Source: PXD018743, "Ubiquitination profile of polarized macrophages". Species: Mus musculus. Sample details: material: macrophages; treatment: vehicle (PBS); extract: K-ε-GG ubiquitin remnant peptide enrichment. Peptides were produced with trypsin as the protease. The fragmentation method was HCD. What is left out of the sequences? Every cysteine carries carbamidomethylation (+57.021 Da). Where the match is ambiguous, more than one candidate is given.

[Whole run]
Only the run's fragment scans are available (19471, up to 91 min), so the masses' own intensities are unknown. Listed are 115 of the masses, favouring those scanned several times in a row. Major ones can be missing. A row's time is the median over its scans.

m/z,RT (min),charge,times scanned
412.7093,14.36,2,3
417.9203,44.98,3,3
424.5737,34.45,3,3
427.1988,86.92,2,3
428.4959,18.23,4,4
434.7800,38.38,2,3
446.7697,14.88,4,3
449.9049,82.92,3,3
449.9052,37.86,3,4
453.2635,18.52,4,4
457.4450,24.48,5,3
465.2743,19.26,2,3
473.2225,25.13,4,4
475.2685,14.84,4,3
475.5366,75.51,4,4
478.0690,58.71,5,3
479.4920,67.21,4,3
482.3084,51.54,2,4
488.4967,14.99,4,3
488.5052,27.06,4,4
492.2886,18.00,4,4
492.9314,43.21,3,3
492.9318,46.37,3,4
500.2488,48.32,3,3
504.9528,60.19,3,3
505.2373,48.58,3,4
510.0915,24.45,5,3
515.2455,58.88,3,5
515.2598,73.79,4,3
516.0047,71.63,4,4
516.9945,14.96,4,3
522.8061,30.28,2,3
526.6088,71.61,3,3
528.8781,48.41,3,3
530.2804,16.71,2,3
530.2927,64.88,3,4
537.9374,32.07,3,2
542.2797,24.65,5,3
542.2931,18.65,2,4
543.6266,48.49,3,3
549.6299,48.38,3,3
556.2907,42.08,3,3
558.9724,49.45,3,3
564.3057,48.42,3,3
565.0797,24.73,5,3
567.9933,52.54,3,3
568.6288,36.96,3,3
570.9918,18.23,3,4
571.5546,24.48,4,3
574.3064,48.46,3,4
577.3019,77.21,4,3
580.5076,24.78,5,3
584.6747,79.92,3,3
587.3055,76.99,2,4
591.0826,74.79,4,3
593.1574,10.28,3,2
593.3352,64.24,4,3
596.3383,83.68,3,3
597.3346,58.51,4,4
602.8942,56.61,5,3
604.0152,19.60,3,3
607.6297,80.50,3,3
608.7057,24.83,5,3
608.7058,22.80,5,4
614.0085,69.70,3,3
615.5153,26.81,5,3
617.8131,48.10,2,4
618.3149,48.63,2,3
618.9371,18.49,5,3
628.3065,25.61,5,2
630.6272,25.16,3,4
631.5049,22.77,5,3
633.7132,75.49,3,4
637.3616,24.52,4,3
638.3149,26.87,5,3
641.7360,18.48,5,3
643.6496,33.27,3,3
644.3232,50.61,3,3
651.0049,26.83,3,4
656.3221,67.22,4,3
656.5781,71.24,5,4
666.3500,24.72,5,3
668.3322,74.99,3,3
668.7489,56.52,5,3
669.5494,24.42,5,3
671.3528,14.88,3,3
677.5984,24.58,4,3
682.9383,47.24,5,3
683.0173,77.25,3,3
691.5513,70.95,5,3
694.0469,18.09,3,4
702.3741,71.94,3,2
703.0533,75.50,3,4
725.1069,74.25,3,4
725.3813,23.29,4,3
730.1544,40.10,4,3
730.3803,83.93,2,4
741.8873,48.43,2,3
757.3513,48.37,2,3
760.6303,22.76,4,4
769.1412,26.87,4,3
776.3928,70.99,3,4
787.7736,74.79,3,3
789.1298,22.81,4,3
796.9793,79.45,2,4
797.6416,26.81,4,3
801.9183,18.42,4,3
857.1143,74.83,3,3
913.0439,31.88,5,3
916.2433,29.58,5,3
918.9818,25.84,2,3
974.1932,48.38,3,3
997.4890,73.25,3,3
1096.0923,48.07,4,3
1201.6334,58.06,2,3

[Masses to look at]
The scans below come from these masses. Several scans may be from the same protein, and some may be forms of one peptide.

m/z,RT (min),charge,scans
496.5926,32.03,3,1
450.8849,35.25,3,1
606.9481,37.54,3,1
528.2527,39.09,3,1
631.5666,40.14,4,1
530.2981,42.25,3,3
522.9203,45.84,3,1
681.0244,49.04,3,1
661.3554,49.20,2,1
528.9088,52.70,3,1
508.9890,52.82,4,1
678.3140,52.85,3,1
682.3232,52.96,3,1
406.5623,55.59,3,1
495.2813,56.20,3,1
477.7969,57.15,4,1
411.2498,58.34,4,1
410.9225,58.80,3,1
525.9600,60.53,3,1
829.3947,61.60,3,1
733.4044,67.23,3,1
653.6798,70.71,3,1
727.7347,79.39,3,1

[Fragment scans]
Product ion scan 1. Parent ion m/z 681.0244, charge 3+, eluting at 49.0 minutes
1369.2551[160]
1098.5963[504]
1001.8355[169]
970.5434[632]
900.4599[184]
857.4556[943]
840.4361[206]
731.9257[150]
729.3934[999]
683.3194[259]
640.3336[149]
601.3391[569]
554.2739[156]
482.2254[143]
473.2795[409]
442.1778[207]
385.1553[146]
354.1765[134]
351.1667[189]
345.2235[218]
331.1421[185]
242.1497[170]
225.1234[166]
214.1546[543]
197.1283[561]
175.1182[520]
Ion assignments: 175.1182: y1 +R; 345.2235: y3 +GL; 473.2795: y4 +Q; 601.3391: y5 +Q; 729.3934: y6 +Q; 857.4556: y7 +Q; 970.5434: y8 +L; 1098.5963: y9 +Q; 900.4599: y14++; 242.1497: b2 +QI; 840.4361: y7-NH3; 225.1234: b2-NH3; 385.1553: b3-NH3; 442.1778: b4-NH3; 554.2739: b5-H2O; 683.3194: b6-H2O; 214.1546: a2; 331.1421: ICG internal
Sequences that fit:
#1 QICGLEK[GG]QLQQQQGLR (confident, 99%)
Protein: TANK-binding kinase 1-binding protein 1 (Tbkbp1, A2A9T0)

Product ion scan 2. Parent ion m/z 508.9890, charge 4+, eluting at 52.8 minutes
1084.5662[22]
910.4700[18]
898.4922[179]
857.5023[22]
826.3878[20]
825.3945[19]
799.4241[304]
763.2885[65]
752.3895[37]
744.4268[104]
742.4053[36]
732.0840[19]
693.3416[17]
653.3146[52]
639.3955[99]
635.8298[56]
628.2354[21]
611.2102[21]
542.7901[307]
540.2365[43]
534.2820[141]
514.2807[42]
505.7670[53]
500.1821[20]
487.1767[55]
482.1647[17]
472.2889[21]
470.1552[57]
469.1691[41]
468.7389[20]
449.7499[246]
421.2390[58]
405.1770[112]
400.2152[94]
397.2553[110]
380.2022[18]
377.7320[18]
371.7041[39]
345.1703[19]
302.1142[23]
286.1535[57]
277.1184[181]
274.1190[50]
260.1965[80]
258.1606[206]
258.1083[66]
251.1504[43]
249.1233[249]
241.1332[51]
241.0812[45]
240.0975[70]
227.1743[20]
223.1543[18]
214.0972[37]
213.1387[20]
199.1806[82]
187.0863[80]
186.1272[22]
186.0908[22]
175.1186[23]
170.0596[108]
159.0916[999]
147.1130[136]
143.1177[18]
Ion assignments: 147.1130: y1 +K; 260.1965: y2 +I; 397.2553: y3 +H; 639.3955: y4 +K[GG]; 799.4241: y5 +C; 400.2152: y5++; 898.4922: y6 +V; 449.7499: y6++; 1084.5662: y7 +W; 542.7901: y7++; 635.8298: y8++ +W; 693.3416: y9++ +D; 277.1184: b2 +FE; 405.1770: b3 +Q; 763.2885: b6 +END; 249.1233: a2; 223.1543: HI-CO internal; 240.0975: EQ-H2O internal; 251.1504: HI internal; 258.1083: EQ internal; 258.1606: WV-CO internal; 274.1190: DW-CO internal; 286.1535: WV internal; 302.1142: DW internal; 380.2022: K[GG]H internal; 487.1767: QEND internal; 540.2365: CK[GG]H internal; 653.3146: CK[GG]HI internal; 159.0916: immonium W
Sequences that fit:
#1 FEQENDWWVCK[GG]HIK (confident, 99%)
Protein: Actin-related protein 2/3 complex subunit 1B (Arpc1b, Q9WV32)

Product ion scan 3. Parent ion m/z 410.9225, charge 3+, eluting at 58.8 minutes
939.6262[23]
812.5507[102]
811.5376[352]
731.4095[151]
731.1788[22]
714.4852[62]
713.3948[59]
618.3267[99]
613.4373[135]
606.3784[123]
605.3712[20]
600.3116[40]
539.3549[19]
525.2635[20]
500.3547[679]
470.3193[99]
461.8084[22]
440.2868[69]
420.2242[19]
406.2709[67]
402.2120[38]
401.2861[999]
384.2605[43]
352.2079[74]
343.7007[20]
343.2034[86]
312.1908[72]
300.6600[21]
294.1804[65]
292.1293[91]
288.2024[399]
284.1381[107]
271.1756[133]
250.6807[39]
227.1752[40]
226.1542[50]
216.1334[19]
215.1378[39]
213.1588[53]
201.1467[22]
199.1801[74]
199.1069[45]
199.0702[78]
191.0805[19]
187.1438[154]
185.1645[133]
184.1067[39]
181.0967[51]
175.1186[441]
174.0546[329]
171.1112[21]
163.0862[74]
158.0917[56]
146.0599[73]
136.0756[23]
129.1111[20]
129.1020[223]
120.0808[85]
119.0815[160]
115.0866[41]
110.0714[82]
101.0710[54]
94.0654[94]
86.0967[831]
Ion assignments: 175.1186: y1 +R; 288.2024: y2 +L; 401.2861: y3 +I; 201.1467: y3++; 500.3547: y4 +V; 250.6807: y4++; 613.4373: y5 +L; 714.4852: y6 +T; 811.5376: y7 +P; 406.2709: y7++; 939.6262: y8 +K; 470.3193: y8++; 292.1293: b2 +TW[Trp->Kynurenin]; 420.2242: b3 +K; 618.3267: b5 +PT; 731.4095: b6 +L; 158.0917: y1-NH3; 271.1756: y2-NH3; 384.2605: y3-NH3; 461.8084: y8-NH3++; 402.2120: b3-H2O; 600.3116: b5-H2O; 300.6600: b5-H2O++; 713.3948: b6-H2O; 171.1112: PT-CO internal; 181.0967: PT-H2O internal; 185.1645: LV-CO internal; 187.1438: TL-CO internal; 199.1069: PT internal; 199.1801: IL-CO internal; 213.1588: LV internal; 215.1378: TL internal; 226.1542: KP internal; 227.1752: IL internal; 294.1804: PTL-H2O internal; 312.1908: PTL internal; 440.2868: KPTL internal; 86.0967: immonium L/I
Sequences that fit:
#1 TW[Trp->Kynurenin]KPTLVILR (probable, 90%)
Protein: Actin-related protein 2/3 complex subunit 1B (Arpc1b, Q9WV32)

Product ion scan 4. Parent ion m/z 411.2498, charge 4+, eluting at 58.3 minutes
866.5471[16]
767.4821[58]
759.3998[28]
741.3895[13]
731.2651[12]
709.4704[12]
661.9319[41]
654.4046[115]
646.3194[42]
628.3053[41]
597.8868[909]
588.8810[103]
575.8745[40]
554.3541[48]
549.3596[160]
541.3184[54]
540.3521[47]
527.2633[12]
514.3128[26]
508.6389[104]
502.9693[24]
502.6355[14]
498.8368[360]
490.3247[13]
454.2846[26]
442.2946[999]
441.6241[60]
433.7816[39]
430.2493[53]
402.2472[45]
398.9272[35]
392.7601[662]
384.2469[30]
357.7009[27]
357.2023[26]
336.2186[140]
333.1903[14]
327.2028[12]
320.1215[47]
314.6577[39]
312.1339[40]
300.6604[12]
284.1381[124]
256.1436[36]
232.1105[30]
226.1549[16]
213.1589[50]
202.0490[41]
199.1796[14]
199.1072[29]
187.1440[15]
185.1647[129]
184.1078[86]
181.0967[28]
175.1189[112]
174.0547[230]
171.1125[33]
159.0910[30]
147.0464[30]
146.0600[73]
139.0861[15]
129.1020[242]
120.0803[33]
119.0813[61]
Ion assignments: 175.1189: y1 +R; 402.2472: y3 +IN; 336.2186: y5++ +LR; 392.7601: y6++ +I; 442.2946: y7++ +V; 498.8368: y8++ +L; 549.3596: y9++ +T; 597.8868: y10++ +P; 398.9272: y10+++; 661.9319: y11++ +K; 441.6241: y11+++; 514.3128: y12+++ +W[Dioxidation]; 320.1215: b2 +TW[Dioxidation]; 646.3194: b5 +KPT; 759.3998: b6 +L; 541.3184: y4-NH3; 654.4046: y5-NH3; 767.4821: y6-NH3; 384.2469: y6-NH3++; 866.5471: y7-NH3; 433.7816: y7-NH3++; 490.3247: y8-NH3++; 540.3521: y9-H2O++; 588.8810: y10-H2O++; 527.2633: b4-H2O; 628.3053: b5-H2O; 314.6577: b5-H2O++; 741.3895: b6-H2O; 171.1125: PT-CO internal; 181.0967: PT-H2O internal; 185.1647: LV-CO internal; 199.1072: PT internal; 213.1589: LV internal; 226.1549: KP internal; 327.2028: KPT internal; 159.0910: immonium W
Sequences that fit:
#1 TW[Dioxidation]KPTLVILRINR (probable, 90%)
Protein: Actin-related protein 2/3 complex subunit 1B (Arpc1b, Q9WV32)

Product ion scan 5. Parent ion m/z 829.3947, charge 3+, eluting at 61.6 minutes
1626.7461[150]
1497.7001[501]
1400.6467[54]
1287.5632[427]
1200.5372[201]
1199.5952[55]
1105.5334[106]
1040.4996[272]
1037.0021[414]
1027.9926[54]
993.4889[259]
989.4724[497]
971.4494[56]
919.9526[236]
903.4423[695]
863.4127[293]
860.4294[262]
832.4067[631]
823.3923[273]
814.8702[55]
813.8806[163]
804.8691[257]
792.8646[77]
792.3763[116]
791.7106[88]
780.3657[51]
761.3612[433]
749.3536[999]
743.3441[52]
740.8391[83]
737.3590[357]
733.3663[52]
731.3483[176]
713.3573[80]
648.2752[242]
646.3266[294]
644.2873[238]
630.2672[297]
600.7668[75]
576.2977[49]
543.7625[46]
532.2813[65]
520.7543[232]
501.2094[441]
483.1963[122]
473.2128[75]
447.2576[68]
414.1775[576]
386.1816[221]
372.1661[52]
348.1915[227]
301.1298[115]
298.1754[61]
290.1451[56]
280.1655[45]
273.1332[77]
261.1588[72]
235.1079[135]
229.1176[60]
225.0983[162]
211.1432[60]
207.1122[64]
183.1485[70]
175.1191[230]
Ion assignments: 175.1191: y1 +R; 290.1451: y2 +D; 532.2813: y3 +K[GG]; 646.3266: y4 +N; 832.4067: y5 +W; 903.4423: y6 +A; 1040.4996: y7 +H; 520.7543: y7++; 1200.5372: y8 +C; 600.7668: y8++; 1287.5632: y9 +S; 644.2873: y9++; 1400.6467: y10 +I; 1497.7001: y11 +P; 749.3536: y11++; 1626.7461: y12 +E; 813.8806: y12++; 863.4127: y13++ +V; 919.9526: y14++ +L; 993.4889: y15++ +F; 1037.0021: y16++ +S; 1105.5334: y17++ +H; 737.3590: y17+++; 791.7106: y18+++ +Y; 414.1775: b3 +[Acetyl]-AYH; 501.2094: b4 +S; 648.2752: b5 +F; 761.3612: b6 +L; 860.4294: b7 +V; 989.4724: b8 +E; 543.7625: b9++ +P; 792.3763: b13++; 740.8391: y11-NH3++; 804.8691: y12-H2O++; 1027.9926: y16-H2O++; 483.1963: b4-H2O; 630.2672: b5-H2O; 743.3441: b6-H2O; 386.1816: a3; 473.2128: a4; 733.3663: a6; 823.3923: p-H2O+++; 183.1485: PI-CO internal; 207.1122: SF-CO internal; 211.1432: PI internal; 225.0983: HS internal; 229.1176: VE internal; 235.1079: SF internal; 261.1588: FL internal; 273.1332: YH-CO internal; 280.1655: PIS-H2O internal; 298.1754: PIS internal; 301.1298: YH internal; 348.1915: SFL internal; 372.1661: HSF internal; 447.2576: SFLV internal
Sequences that fit:
#1 [Acetyl]-AYHSFLVEPISCHAWNK[GG]DR (confident, 99%)
Protein: Actin-related protein 2/3 complex subunit 1B (Arpc1b, Q9WV32)

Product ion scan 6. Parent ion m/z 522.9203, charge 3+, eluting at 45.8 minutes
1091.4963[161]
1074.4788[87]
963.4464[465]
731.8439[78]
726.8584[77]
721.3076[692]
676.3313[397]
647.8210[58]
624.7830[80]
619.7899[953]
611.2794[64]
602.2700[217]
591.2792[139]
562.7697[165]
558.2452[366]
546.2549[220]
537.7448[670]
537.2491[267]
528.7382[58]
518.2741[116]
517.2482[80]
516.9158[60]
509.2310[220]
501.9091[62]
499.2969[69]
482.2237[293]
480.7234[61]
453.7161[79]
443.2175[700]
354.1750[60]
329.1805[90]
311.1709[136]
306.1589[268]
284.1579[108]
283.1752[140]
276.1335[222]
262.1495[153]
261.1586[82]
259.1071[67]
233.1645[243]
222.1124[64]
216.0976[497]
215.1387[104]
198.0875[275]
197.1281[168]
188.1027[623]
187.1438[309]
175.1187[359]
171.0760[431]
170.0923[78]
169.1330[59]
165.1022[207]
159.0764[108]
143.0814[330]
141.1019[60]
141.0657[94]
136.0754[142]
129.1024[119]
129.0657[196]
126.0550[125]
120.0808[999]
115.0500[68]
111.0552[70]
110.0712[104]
Ion assignments: 175.1187: y1 +R; 306.1589: y2 +M; 443.2175: y3 +H; 222.1124: y3++; 558.2452: y4 +D; 721.3076: y5 +Y; 963.4464: y6 +K[GG]; 482.2237: y6++; 1091.4963: y7 +Q; 546.2549: y7++; 619.7899: y8++ +F; 676.3313: y9++ +L; 726.8584: y10++ +T; 216.0976: b2 +NT; 329.1805: b3 +L; 562.7697: b8++; 1074.4788: y7-NH3; 537.2491: y7-H2O++; 537.7448: y7-NH3++; 611.2794: y8-NH3++; 198.0875: b2-H2O; 311.1709: b3-H2O; 188.1027: a2; 516.9158: p-H2O+++; 517.2482: p-NH3+++; 187.1438: TL-CO internal; 197.1281: TL-H2O internal; 215.1387: TL internal; 233.1645: LF-CO internal; 261.1586: LF internal; 276.1335: FQ internal; 518.2741: FQK[GG] internal; 110.0712: immonium H; 120.0808: immonium F; 136.0754: immonium Y
Sequences that fit:
#1 NTLFQK[GG]YDHMR (confident, 99%)
Protein: AP-1 complex subunit gamma-like 2 (Ap1g2, O88512)

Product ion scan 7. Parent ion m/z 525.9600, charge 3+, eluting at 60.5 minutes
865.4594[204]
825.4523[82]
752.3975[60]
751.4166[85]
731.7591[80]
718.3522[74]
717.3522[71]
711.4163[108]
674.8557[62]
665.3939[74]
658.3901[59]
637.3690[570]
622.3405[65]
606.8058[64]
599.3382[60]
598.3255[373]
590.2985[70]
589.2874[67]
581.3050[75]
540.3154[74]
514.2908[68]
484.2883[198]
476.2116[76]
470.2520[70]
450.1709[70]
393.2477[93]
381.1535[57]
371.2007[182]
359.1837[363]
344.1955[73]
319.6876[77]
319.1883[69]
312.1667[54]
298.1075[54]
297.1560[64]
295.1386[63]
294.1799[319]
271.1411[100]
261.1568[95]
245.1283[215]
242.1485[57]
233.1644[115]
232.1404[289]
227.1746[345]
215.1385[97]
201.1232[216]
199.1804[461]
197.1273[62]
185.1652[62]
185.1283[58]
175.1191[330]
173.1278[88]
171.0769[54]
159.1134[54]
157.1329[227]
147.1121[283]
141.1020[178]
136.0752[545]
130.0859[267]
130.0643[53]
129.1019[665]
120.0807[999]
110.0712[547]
Ion assignments: 147.1121: y1 +K; 294.1799: y2 +F; 393.2477: y3 +V; 197.1273: y3++; 540.3154: y4 +F; 637.3690: y5 +P; 319.1883: y5++; 751.4166: y6 +N; 865.4594: y7 +N; 371.2007: b2 +K[GG]Q; 484.2883: b3 +I; 598.3255: b4 +N; 711.4163: b5 +I; 825.4523: b6 +N; 470.2520: b7++ +N; 129.1019: y1-H2O; 130.0859: y1-NH3; 581.3050: b4-NH3; 344.1955: PFV internal; 120.0807: immonium F
Sequences that fit:
#1 K[GG]QININNPFVFK (confident, 99%)
Protein: Cleavage and polyadenylation specificity factor subunit 3 (Cpsf3, Q9QXK7)

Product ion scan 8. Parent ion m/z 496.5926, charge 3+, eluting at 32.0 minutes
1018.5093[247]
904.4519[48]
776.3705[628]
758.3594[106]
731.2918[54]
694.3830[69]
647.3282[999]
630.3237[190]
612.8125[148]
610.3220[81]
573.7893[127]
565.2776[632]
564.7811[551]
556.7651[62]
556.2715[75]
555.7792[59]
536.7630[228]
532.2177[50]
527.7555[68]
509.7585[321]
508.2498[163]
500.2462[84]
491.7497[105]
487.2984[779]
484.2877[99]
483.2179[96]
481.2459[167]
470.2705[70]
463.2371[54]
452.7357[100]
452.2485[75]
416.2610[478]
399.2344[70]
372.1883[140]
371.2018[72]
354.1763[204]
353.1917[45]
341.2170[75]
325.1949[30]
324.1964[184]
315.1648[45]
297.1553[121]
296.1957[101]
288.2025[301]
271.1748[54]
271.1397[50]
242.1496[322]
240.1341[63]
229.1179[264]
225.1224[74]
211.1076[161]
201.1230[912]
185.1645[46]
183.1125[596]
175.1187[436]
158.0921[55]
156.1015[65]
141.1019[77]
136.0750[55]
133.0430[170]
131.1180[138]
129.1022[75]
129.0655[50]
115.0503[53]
Ion assignments: 175.1187: y1 +R; 288.2025: y2 +I; 416.2610: y3 +Q; 487.2984: y4 +A; 647.3282: y5 +C; 776.3705: y6 +E; 1018.5093: y7 +K[GG]; 509.7585: y7++; 573.7893: y8++ +Q; 630.3237: y9++ +I; 229.1179: b2 +EV; 536.7630: b8++; 158.0921: y1-NH3; 271.1748: y2-NH3; 399.2344: y3-NH3; 470.2705: y4-NH3; 758.3594: y6-H2O; 564.7811: y8-H2O++; 565.2776: y8-NH3++; 211.1076: b2-H2O; 452.2485: b4-H2O; 694.3830: b5-H2O; 527.7555: b8-H2O++; 201.1230: a2; 242.1496: IQ internal; 341.2170: VIQ internal; 354.1763: K[GG]E-H2O internal; 371.2018: QK[GG] internal; 372.1883: K[GG]E internal; 484.2877: IQK[GG] internal; 500.2462: QK[GG]E internal; 532.2177: K[GG]EC internal; 133.0430: immonium C(cam)
Sequences that fit:
#1 EVIQK[GG]ECAQIR (confident, 99%)
Protein: AP-1 complex subunit gamma-like 2 (Ap1g2, O88512)

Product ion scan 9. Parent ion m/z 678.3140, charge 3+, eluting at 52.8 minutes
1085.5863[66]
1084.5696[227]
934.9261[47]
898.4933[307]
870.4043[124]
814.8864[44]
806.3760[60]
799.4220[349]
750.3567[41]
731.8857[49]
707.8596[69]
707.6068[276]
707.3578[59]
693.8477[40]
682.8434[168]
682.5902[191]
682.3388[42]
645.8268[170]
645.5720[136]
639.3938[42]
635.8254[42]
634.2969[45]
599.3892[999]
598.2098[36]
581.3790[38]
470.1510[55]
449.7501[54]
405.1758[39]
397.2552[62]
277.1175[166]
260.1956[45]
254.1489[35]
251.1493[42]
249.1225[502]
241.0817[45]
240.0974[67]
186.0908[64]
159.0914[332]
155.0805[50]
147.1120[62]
The same neutral mass as scan 2, at another charge and at about the same time. The peaks in common include that scan's y2, y3, y4, y5, y6, y6++, y7 and y8++.
Ion assignments: 147.1120: y1 +K; 260.1956: y2 +I; 397.2552: y3 +H; 639.3938: y4 +K[GG]; 799.4220: y5 +C; 898.4933: y6 +V; 449.7501: y6++; 1084.5696: y7 +W; 635.8254: y8++ +W; 750.3567: y10++ +ND; 814.8864: y11++ +E; 277.1175: b2 +FE; 405.1758: b3 +Q; 806.3760: y11-NH3++; 870.4043: y12-NH3++; 934.9261: b13-H2O++; 249.1225: a2; 251.1493: HI internal; 159.0914: immonium W
Sequences that fit:
#1 FEQENDWWVCK[GG]HIK (confident, 99%)
Protein: Actin-related protein 2/3 complex subunit 1B (Arpc1b, Q9WV32)

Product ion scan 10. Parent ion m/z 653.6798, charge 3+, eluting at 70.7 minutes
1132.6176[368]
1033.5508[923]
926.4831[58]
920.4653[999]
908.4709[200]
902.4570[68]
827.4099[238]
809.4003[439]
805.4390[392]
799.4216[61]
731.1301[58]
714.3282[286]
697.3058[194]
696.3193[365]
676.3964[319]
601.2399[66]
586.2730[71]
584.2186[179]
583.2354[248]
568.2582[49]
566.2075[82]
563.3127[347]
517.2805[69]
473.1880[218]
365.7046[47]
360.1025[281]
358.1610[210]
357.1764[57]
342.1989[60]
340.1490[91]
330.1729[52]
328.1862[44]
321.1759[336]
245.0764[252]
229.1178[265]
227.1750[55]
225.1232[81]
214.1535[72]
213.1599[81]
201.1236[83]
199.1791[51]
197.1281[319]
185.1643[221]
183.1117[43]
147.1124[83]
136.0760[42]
Ion assignments: 147.1124: y1 +K; 321.1759: y3 +SS; 563.3127: y4 +K[GG]; 676.3964: y5 +L; 805.4390: y6 +E; 920.4653: y7 +D; 1033.5508: y8 +L; 517.2805: y8++; 1132.6176: y9 +V; 357.1764: b3 +QLD; 601.2399: b5 +ED; 714.3282: b6 +L; 827.4099: b7 +L; 926.4831: b8 +V; 902.4570: y7-H2O; 225.1232: b2-NH3; 340.1490: b3-NH3; 583.2354: b5-H2O; 584.2186: b5-NH3; 696.3193: b6-H2O; 697.3058: b6-NH3; 809.4003: b7-H2O; 908.4709: b8-H2O; 214.1535: a2; 799.4216: a7; 185.1643: LV-CO internal; 199.1791: LL-CO internal; 201.1236: LD-CO internal; 213.1599: LV internal; 227.1750: LL internal; 229.1178: LD internal; 245.0764: DE internal; 328.1862: VLD internal; 342.1989: DLL internal; 358.1610: LDE internal; 360.1025: DED internal; 473.1880: LDED internal
Sequences that fit:
#1 QLDEDLLVLDELK[GG]SSK (confident, 99%)
Protein: Zinc finger MYM-type protein 2 (Zmym2, Q9CU65)

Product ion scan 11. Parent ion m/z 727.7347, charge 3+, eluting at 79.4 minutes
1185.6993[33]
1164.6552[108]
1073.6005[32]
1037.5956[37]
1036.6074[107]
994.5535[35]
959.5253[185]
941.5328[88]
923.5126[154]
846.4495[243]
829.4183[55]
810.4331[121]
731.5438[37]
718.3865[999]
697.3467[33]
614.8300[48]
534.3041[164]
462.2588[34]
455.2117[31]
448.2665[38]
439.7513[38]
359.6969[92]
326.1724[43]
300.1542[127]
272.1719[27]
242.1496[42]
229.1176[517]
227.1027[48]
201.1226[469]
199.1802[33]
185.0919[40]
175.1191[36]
Ion assignments: 175.1191: y1 +R; 534.3041: y4 +PYV; 718.3865: y6 +PS; 359.6969: y6++; 846.4495: y7 +Q; 959.5253: y8 +L; 1185.6993: y10 +LL; 941.5328: y15++; 229.1176: b2 +DL; 300.1542: b3 +A; 829.4183: y7-NH3; 201.1226: a2; 185.0919: PS internal; 227.1027: PE internal; 242.1496: LQ internal; 326.1724: PEV internal; 455.2117: PEVE internal; 697.3467: PEVEK[GG] internal; 810.4331: PEVEK[GG]L internal
Sequences that fit:
#1 DLAPEVEK[GG]LLLQPSPYVR (probable, 90%)
Protein: AP-1 complex subunit gamma-like 2 (Ap1g2, O88512)

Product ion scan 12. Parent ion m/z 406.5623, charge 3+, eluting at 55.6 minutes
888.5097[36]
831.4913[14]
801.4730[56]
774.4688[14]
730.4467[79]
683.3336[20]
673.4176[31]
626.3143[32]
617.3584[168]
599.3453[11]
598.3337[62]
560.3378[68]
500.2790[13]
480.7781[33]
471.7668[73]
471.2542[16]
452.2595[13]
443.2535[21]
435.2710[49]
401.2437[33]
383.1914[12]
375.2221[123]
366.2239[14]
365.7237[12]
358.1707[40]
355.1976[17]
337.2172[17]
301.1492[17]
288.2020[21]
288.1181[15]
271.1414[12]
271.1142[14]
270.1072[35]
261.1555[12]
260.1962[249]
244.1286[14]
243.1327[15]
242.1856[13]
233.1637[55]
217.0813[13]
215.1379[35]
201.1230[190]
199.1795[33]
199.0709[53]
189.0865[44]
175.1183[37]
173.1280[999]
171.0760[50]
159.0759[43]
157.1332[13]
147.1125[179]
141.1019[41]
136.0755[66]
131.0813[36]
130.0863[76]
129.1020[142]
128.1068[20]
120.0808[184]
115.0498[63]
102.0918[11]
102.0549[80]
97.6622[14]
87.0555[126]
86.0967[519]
Ion assignments: 147.1125: y1 +K; 260.1962: y2 +L; 375.2221: y3 +D; 617.3584: y4 +K[GG]; 730.4467: y5 +L; 365.7237: y5++; 801.4730: y6 +A; 401.2437: y6++; 888.5097: y7 +S; 201.1230: b2 +SL; 129.1020: y1-H2O; 130.0863: y1-NH3; 242.1856: y2-H2O; 599.3453: y4-H2O; 500.2790: y8-H2O++; 173.1280: a2; 131.0813: SA-CO internal; 159.0759: SA internal; 189.0865: ES-CO internal; 199.0709: ES-H2O internal; 215.1379: LE-CO internal; 217.0813: ES internal; 243.1327: LE internal; 270.1072: ESA-H2O internal; 288.1181: ESA internal; 358.1707: K[GG]D internal; 471.2542: LK[GG]D internal; 86.0967: immonium L/I; 102.0549: immonium E
Sequences that fit:
#1 SLESALK[GG]DLK (confident, 99%)
Protein: Actin-related protein 2/3 complex subunit 1B (Arpc1b, Q9WV32)

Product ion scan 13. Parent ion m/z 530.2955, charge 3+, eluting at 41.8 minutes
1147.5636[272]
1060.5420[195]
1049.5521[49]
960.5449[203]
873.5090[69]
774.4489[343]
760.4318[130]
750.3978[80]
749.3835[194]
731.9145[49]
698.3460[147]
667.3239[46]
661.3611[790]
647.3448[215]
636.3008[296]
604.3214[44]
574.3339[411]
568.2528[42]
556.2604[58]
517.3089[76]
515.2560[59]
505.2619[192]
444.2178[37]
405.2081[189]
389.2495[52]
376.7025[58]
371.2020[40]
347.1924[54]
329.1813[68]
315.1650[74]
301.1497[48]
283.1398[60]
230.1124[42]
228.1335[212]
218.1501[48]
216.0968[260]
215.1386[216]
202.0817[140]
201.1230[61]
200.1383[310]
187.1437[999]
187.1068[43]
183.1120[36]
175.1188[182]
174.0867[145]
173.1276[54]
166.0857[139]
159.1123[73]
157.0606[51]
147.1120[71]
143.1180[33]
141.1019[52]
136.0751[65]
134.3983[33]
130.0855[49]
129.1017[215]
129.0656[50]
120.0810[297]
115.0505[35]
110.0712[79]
Ion assignments: 147.1120: y1 +K; 218.1501: y2 +A; 517.3089: y4 +GK[GG]; 574.3339: y5 +G; 661.3611: y6 +S; 774.4489: y7 +L; 873.5090: y8 +V; 960.5449: y9 +S; 202.0817: b2 +NS; 301.1497: b3 +V; 129.1017: y1-H2O; 130.0855: y1-NH3; 200.1383: y2-H2O; 201.1230: y2-NH3; 283.1398: b3-H2O; 698.3460: b7-H2O; 174.0867: a2; 315.1650: VSQ internal; 329.1813: SQI internal; 371.2020: GK[GG]A internal; 444.2178: SGGK[GG] internal
Sequences that fit:
#1 NSVSQISVLSGGK[GG]AK (confident, 99%)
Protein: Actin-related protein 2/3 complex subunit 1B (Arpc1b, Q9WV32)

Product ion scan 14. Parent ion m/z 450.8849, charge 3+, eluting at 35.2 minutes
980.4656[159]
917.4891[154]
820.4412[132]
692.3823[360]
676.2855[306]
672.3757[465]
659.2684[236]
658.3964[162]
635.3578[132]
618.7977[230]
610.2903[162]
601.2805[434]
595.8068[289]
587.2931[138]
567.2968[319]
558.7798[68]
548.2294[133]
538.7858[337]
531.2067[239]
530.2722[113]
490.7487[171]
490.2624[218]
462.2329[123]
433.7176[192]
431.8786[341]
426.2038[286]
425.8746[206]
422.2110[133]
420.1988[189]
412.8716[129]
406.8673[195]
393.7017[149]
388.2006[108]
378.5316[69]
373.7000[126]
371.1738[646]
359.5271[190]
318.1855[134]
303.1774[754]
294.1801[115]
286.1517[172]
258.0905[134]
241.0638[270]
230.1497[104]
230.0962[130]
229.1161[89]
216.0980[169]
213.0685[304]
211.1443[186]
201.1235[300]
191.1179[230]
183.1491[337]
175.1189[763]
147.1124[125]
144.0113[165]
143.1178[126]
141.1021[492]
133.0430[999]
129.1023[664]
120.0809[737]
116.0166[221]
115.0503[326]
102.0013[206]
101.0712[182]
Ion assignments: 175.1189: y1 +R; 303.1774: y2 +Q; 692.3823: y4 +K[GG]F; 820.4412: y5 +Q; 980.4656: y6 +C; 595.8068: y8++ +PL; 258.0905: b2 +CP; 371.1738: b3 +L; 531.2067: b4 +C; 659.2684: b5 +Q; 286.1517: y2-NH3; 587.2931: y8-NH3++; 133.0430: a1; 230.0962: a2; 101.0712: immonium Q; 120.0809: immonium F
Sequences that fit:
#1 CPLCQK[GG]FQR (confident, 99%)
Protein: Protein CNPPD1 (Cnppd1, Q8K158)

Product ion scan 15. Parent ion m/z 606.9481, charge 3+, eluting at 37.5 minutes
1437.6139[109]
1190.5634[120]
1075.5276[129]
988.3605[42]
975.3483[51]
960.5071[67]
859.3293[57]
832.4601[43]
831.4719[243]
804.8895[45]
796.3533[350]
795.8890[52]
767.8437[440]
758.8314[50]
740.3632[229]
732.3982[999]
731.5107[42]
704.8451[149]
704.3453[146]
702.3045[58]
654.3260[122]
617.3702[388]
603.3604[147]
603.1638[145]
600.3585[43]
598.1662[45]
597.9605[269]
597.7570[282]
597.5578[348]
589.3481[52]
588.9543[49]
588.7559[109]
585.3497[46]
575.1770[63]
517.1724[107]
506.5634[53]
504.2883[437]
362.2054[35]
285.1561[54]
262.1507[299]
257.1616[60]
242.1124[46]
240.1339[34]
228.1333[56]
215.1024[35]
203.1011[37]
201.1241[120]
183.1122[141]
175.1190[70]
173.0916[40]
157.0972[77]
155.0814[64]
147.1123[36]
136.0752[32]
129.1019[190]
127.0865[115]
Ion assignments: 175.1190: y1 +R; 262.1507: y2 +S; 504.2883: y3 +K[GG]; 617.3702: y4 +L; 732.3982: y5 +D; 831.4719: y6 +V; 960.5071: y7 +E; 1075.5276: y8 +D; 1190.5634: y9 +D; 1437.6139: y11 +SC; 767.8437: y12++ +P; 796.3533: y13++ +G; 228.1333: b3 +AGV; 285.1561: b4 +G; 859.3293: b9; 988.3605: b10 +E; 758.8314: y12-H2O++; 257.1616: a4; 127.0865: GP-CO internal; 129.1019: GV-CO internal; 155.0814: GP internal; 157.0972: GV internal; 215.1024: VD internal; 242.1124: GPS internal; 575.1770: PSCDD internal
Sequences that fit:
#1 AGVGPSCDDEVDLK[GG]SR (confident, 99%)
Protein: Alpha-ketoglutarate-dependent dioxygenase FTO (Fto, Q8BGW1)

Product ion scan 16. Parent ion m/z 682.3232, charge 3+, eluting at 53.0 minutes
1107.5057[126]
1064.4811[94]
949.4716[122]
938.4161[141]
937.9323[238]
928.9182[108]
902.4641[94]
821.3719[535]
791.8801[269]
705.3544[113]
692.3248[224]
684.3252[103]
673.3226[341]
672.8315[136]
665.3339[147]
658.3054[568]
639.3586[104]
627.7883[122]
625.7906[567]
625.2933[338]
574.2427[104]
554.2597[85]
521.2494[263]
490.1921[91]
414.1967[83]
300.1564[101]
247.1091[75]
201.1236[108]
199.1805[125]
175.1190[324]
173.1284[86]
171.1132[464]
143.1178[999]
Ion assignments: 175.1190: y1 +R; 574.2427: y4 +DHM[Oxidation]; 1107.5057: y7 +QK[GG]Y; 554.2597: y7++; 627.7883: y8++ +F; 684.3252: y9++ +L; 791.8801: y11++ +NT; 937.9323: y13++ +EY; 171.1132: b2 +AV; 300.1564: b3 +E; 928.9182: y13-H2O++; 143.1178: a2
Sequences that fit:
#1 AVEYNTLFQK[GG]YDHM[Oxidation]R (confident, 99%)
Protein: AP-1 complex subunit gamma-like 2 (Ap1g2, O88512)

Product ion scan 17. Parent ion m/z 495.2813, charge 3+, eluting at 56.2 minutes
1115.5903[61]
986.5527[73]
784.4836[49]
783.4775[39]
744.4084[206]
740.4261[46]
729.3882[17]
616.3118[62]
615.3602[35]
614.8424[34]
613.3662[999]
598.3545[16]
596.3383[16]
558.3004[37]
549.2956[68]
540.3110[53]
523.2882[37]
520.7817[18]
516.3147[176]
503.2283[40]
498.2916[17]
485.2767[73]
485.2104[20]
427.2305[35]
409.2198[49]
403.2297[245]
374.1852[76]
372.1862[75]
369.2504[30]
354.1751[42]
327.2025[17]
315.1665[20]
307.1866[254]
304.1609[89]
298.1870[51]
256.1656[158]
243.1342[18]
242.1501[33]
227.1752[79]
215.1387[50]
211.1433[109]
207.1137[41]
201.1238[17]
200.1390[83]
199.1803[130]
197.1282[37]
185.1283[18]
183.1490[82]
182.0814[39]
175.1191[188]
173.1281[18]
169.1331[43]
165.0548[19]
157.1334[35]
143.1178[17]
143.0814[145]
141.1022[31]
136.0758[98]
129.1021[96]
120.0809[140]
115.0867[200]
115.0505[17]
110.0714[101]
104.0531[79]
Ion assignments: 175.1191: y1 +R; 304.1609: y2 +E; 403.2297: y3 +V; 516.3147: y4 +L; 613.3662: y5 +P; 307.1866: y5++; 744.4084: y6 +M; 986.5527: y7 +K[GG]; 1115.5903: y8 +E; 558.3004: y8++; 614.8424: y9++ +L; 143.0814: b2 +AA; 256.1656: b3 +I; 369.2504: b4 +L; 498.2916: b5 +E; 740.4261: b6 +K[GG]; 596.3383: y5-NH3; 549.2956: y8-H2O++; 427.2305: b7-H2O++; 115.0867: a2; 157.1334: AI-CO internal; 183.1490: PL-CO internal; 185.1283: AI internal; 199.1803: IL-CO internal; 211.1433: PL internal; 215.1387: LE-CO internal; 227.1752: IL internal; 243.1342: LE internal; 354.1751: EK[GG]-H2O internal; 372.1862: EK[GG] internal; 374.1852: K[GG]M internal; 503.2283: EK[GG]M internal; 598.3545: ILEK[GG] internal; 616.3118: LEK[GG]M internal; 104.0531: immonium M
Sequences that fit:
#1 AAILEK[GG]MPLVER (confident, 99%)
Protein: AP-1 complex subunit gamma-like 2 (Ap1g2, O88512)

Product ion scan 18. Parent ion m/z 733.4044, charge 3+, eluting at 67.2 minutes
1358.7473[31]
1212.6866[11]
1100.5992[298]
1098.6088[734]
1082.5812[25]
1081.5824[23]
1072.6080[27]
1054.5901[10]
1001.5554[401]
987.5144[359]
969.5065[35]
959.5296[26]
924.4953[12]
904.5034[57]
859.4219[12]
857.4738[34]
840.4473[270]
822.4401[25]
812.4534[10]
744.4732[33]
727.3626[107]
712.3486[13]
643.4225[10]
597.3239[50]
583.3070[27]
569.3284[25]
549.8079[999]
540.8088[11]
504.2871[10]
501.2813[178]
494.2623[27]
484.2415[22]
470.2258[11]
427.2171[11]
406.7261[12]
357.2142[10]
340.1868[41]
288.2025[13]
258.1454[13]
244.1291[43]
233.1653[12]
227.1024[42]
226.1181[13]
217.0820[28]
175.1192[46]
Ion assignments: 175.1192: y1 +R; 288.2025: y2 +L; 643.4225: y4 +K[GG]L; 744.4732: y5 +T; 904.5034: y6 +C; 1001.5554: y7 +P; 501.2813: y7++; 1098.6088: y8 +P; 549.8079: y8++; 244.1291: b2 +KD; 470.2258: b4 +PE; 583.3070: b5 +L; 727.3626: b7 +SG; 840.4473: b8 +I; 987.5144: b9 +F; 494.2623: b9++; 1100.5992: b10 +L; 1081.5824: y8-NH3; 226.1181: b2-H2O; 227.1024: b2-NH3; 822.4401: b8-H2O; 969.5065: b9-H2O; 1082.5812: b10-H2O; 812.4534: a8; 1072.6080: a10; 258.1454: LSG internal; 340.1868: PEL internal; 427.2171: PELS internal; 484.2415: PELSG internal; 597.3239: PELSGI internal
Sequences that fit:
#1 KDPELSGIFLPPCTK[GG]LLR (confident, 99%)
Protein: AP-1 complex subunit gamma-like 2 (Ap1g2, O88512)

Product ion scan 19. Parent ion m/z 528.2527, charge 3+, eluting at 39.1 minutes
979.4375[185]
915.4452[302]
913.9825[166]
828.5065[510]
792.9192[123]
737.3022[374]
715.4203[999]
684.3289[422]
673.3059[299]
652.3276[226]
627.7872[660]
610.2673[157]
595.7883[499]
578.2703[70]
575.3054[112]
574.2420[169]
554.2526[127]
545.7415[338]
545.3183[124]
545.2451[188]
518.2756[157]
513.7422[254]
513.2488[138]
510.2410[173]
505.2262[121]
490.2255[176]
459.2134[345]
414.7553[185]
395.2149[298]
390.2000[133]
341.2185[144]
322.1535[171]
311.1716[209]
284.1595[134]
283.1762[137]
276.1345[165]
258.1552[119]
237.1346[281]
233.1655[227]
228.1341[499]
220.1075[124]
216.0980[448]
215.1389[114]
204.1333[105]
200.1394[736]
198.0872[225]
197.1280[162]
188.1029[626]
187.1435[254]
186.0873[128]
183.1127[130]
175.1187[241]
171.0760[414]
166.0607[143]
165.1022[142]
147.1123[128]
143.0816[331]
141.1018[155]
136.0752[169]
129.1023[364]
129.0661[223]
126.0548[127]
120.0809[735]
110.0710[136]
Relative to scan 6, this peptide measures about 16.00 Da heavier. The peaks in common include that scan's b2 and y1. Moved by the same mass: scan 6's y2 to 322.1535, y3 to 459.2134, y4 to 574.2420, y5 to 737.3022, y6 to 979.4375.
Ion assignments: 175.1187: y1 +R; 322.1535: y2 +M[Oxidation]; 459.2134: y3 +H; 574.2420: y4 +D; 737.3022: y5 +Y; 979.4375: y6 +K[GG]; 490.2255: y6++; 554.2526: y7++ +Q; 627.7872: y8++ +F; 684.3289: y9++ +L; 216.0980: b2 +NT; 258.1552: y2-CH4SO; 395.2149: y3-CH4SO; 510.2410: y4-CH4SO; 673.3059: y5-CH4SO; 915.4452: y6-CH4SO; 545.2451: y7-H2O++; 545.7415: y7-NH3++; 595.7883: y8-CH4SO++; 652.3276: y9-CH4SO++; 198.0872: b2-H2O; 311.1716: b3-H2O; 188.1029: a2; 110.0710: immonium H; 120.0809: immonium F; 136.0752: immonium Y
Sequences that fit:
#1 NTLFQK[GG]YDHM[Oxidation]R (confident, 99%)
Protein: AP-1 complex subunit gamma-like 2 (Ap1g2, O88512)

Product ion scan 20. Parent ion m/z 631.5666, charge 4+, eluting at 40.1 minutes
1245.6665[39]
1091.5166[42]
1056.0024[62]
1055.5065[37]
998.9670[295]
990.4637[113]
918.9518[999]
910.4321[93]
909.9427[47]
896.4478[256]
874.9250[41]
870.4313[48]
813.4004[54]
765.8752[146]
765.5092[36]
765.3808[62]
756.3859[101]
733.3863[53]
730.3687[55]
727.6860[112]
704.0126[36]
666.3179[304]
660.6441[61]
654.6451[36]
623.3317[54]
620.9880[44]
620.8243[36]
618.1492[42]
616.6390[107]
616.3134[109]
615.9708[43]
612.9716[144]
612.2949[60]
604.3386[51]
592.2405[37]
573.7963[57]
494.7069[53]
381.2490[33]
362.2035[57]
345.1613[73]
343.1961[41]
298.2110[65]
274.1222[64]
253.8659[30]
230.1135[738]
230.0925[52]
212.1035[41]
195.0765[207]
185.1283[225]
Ion assignments: 362.2035: y4; 604.3386: y5 +K[GG]; 733.3863: y6 +E; 896.4478: y7 +Y; 573.7963: y9++ +HI; 1245.6665: y10 +V; 623.3317: y10++; 756.3859: y12++ +HE; 813.4004: y13++ +N; 870.4313: y14++ +N; 918.9518: y15++ +P; 612.9716: y15+++; 998.9670: y16++ +C; 666.3179: y16+++; 1055.5065: y17++ +I; 704.0126: y17+++; 727.6860: y18+++ +A; 765.3808: y19+++ +I; 230.1135: b2 +TQ; 343.1961: b3 +I; 909.9427: y15-H2O++; 910.4321: y15-NH3++; 990.4637: y16-NH3++; 212.1035: b2-H2O; 185.1283: IA internal; 274.1222: IC internal; 298.2110: IAI internal; 345.1613: AIC internal; 1056.0024: y17++ isotope
Sequences that fit:
#1 TQIAICPNNHEVHIYEK[GG]SGAK (confident, 98%)
Protein: Actin-related protein 2/3 complex subunit 1B (Arpc1b, Q9WV32)

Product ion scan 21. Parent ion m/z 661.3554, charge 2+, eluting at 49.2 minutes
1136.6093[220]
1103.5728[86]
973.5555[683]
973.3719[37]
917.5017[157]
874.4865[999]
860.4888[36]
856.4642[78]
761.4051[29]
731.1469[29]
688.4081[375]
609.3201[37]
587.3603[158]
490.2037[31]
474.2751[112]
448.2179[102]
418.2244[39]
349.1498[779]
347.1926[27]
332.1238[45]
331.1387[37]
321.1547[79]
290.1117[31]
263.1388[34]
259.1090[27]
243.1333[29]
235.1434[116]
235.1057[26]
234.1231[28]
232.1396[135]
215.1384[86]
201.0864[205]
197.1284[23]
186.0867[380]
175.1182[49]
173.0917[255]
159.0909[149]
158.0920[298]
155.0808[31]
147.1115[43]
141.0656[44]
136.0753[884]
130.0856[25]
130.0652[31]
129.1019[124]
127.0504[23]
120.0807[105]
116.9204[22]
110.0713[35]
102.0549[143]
Ion assignments: 175.1182: y1 +R; 232.1396: y2 +G; 474.2751: y3 +K[GG]; 587.3603: y4 +L; 688.4081: y5 +T; 874.4865: y6 +W; 973.5555: y7 +V; 1136.6093: y8 +Y; 186.0867: b2 +NA; 349.1498: b3 +Y; 448.2179: b4 +V; 331.1387: b3-H2O; 332.1238: b3-NH3; 158.0920: a2; 321.1547: a3; 197.1284: TL-H2O internal; 215.1384: TL internal; 235.1057: AY internal; 235.1434: YV-CO internal; 263.1388: YV internal; 136.0753: immonium Y; 159.0909: immonium W
Sequences that fit:
#1 NAYVWTLK[GG]GR (confident, 99%)
Protein: Actin-related protein 2/3 complex subunit 1B (Arpc1b, Q9WV32)

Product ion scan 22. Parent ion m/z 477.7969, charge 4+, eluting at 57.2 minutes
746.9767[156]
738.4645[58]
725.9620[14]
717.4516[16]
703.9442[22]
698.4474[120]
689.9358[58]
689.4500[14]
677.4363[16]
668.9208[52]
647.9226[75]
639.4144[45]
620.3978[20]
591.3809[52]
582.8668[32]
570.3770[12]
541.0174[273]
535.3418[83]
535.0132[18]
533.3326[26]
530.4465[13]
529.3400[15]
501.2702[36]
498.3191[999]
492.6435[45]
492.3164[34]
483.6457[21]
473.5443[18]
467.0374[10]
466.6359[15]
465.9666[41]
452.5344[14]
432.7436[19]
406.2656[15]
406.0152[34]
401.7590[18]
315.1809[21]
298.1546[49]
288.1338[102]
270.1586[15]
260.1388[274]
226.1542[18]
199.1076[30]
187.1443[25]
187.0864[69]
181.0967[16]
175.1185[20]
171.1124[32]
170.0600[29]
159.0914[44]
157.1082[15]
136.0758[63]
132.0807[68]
Ion assignments: 175.1185: y1 +R; 591.3809: y10++; 647.9226: y11++ +L; 698.4474: y12++ +T; 465.9666: y12+++; 746.9767: y13++ +P; 498.3191: y13+++; 541.0174: y14+++ +K; 406.0152: y14++++; 452.5344: y15++++ +W; 288.1338: b2 +TW; 157.1082: y1-H2O; 533.3326: y9-NH3++; 582.8668: y10-NH3++; 639.4144: y11-NH3++; 689.4500: y12-H2O++; 689.9358: y12-NH3++; 738.4645: y13-NH3++; 260.1388: a2; 473.5443: p-NH3++++; 171.1124: PT-CO internal; 181.0967: PT-H2O internal; 199.1076: PT internal; 226.1542: KP internal; 315.1809: WK internal; 159.0914: immonium W; 406.2656: y14++++ isotope
Sequences that fit:
#1 TWKPTLVILRINRAAR (probable, 90%)
Protein: Actin-related protein 2/3 complex subunit 1B (Arpc1b, Q9WV32)

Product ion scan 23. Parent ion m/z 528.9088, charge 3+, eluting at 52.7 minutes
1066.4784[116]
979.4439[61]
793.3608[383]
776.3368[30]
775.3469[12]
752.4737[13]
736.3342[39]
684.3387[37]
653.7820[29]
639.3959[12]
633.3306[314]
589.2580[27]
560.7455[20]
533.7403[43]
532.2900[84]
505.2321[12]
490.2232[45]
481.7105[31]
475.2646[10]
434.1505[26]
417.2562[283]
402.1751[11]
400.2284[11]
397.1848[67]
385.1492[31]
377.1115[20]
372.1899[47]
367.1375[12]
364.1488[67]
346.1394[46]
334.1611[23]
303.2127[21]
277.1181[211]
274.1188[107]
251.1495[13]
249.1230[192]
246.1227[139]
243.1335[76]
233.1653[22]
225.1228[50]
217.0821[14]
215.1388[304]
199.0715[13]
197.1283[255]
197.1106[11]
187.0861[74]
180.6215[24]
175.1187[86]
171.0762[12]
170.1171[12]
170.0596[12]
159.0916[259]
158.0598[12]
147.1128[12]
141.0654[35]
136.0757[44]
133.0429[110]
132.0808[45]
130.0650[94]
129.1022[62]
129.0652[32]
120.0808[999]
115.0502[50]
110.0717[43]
Ion assignments: 175.1187: y1 +R; 417.2562: y2 +K[GG]; 633.3306: y4 +TD; 793.3608: y5 +C; 397.1848: y5++; 979.4439: y6 +W; 490.2232: y6++; 1066.4784: y7 +S; 533.7403: y7++; 243.1335: b2 +EL; 400.2284: y2-NH3; 775.3469: y5-H2O; 776.3368: y5-NH3; 481.7105: y6-NH3++; 589.2580: y8-H2O++; 225.1228: b2-H2O; 372.1899: b3-H2O; 215.1388: a2; 199.0715: ES-H2O internal; 217.0821: ES internal; 246.1227: SW-CO internal; 249.1230: FE-CO internal; 274.1188: SW internal; 277.1181: FE internal; 346.1394: FES-H2O internal; 364.1488: FES internal; 377.1115: CTD internal; 434.1505: SWC internal; 120.0808: immonium F; 133.0429: immonium C(cam); 159.0916: immonium W
Sequences that fit:
#1 ELFESWCTDK[GG]R (confident, 99%)
Protein: Cleavage and polyadenylation specificity factor subunit 3 (Cpsf3, Q9QXK7)

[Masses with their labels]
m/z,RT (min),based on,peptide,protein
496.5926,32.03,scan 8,EVIQK[GG]ECAQIR,Ap1g2
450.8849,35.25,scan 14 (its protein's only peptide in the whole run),CPLCQK[GG]FQR,Cnppd1 (rests on one peptide)
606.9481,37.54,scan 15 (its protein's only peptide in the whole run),AGVGPSCDDEVDLK[GG]SR,Fto (rests on one peptide)
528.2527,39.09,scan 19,NTLFQK[GG]YDHM[Oxidation]R,Ap1g2
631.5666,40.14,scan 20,TQIAICPNNHEVHIYEK[GG]SGAK,Arpc1b
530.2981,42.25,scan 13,NSVSQISVLSGGK[GG]AK,Arpc1b
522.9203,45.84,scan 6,NTLFQK[GG]YDHMR,Ap1g2
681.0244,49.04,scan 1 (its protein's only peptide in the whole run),QICGLEK[GG]QLQQQQGLR,Tbkbp1 (rests on one peptide)
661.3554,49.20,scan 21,NAYVWTLK[GG]GR,Arpc1b
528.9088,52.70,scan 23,ELFESWCTDK[GG]R,Cpsf3
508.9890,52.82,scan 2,FEQENDWWVCK[GG]HIK,Arpc1b
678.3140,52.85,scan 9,FEQENDWWVCK[GG]HIK,Arpc1b
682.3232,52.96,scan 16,AVEYNTLFQK[GG]YDHM[Oxidation]R,Ap1g2
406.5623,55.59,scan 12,SLESALK[GG]DLK,Arpc1b
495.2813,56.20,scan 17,AAILEK[GG]MPLVER,Ap1g2
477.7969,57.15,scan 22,TWKPTLVILRINRAAR,Arpc1b
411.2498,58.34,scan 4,TW[Dioxidation]KPTLVILRINR,Arpc1b
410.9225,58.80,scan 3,TW[Trp->Kynurenin]KPTLVILR,Arpc1b
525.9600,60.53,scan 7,K[GG]QININNPFVFK,Cpsf3
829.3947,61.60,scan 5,[Acetyl]-AYHSFLVEPISCHAWNK[GG]DR,Arpc1b
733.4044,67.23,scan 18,KDPELSGIFLPPCTK[GG]LLR,Ap1g2
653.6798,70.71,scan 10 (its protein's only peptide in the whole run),QLDEDLLVLDELK[GG]SSK,Zmym2 (rests on one peptide)
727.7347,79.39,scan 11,DLAPEVEK[GG]LLLQPSPYVR,Ap1g2

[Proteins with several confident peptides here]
- Scans 2, 3, 4, 5, 9, 12, 13, 20, 21 and 22: 9 peptides of Actin-related protein 2/3 complex subunit 1B (Arpc1b, Q9WV32). These scans cover residues 2-41, 75-100, 125-138, 327-341 and 361-370 of its 372 residues.
- Scans 6, 8, 11, 16, 17, 18 and 19: 6 peptides of AP-1 complex subunit gamma-like 2 (Ap1g2, O88512). These scans cover residues 26-36, 138-155, 168-185 and 564-590 of its 791 residues.
- Scans 7 and 23: 2 peptides of Cleavage and polyadenylation specificity factor subunit 3 (Cpsf3, Q9QXK7). These scans cover residues 295-306 and 339-349 of its 684 residues.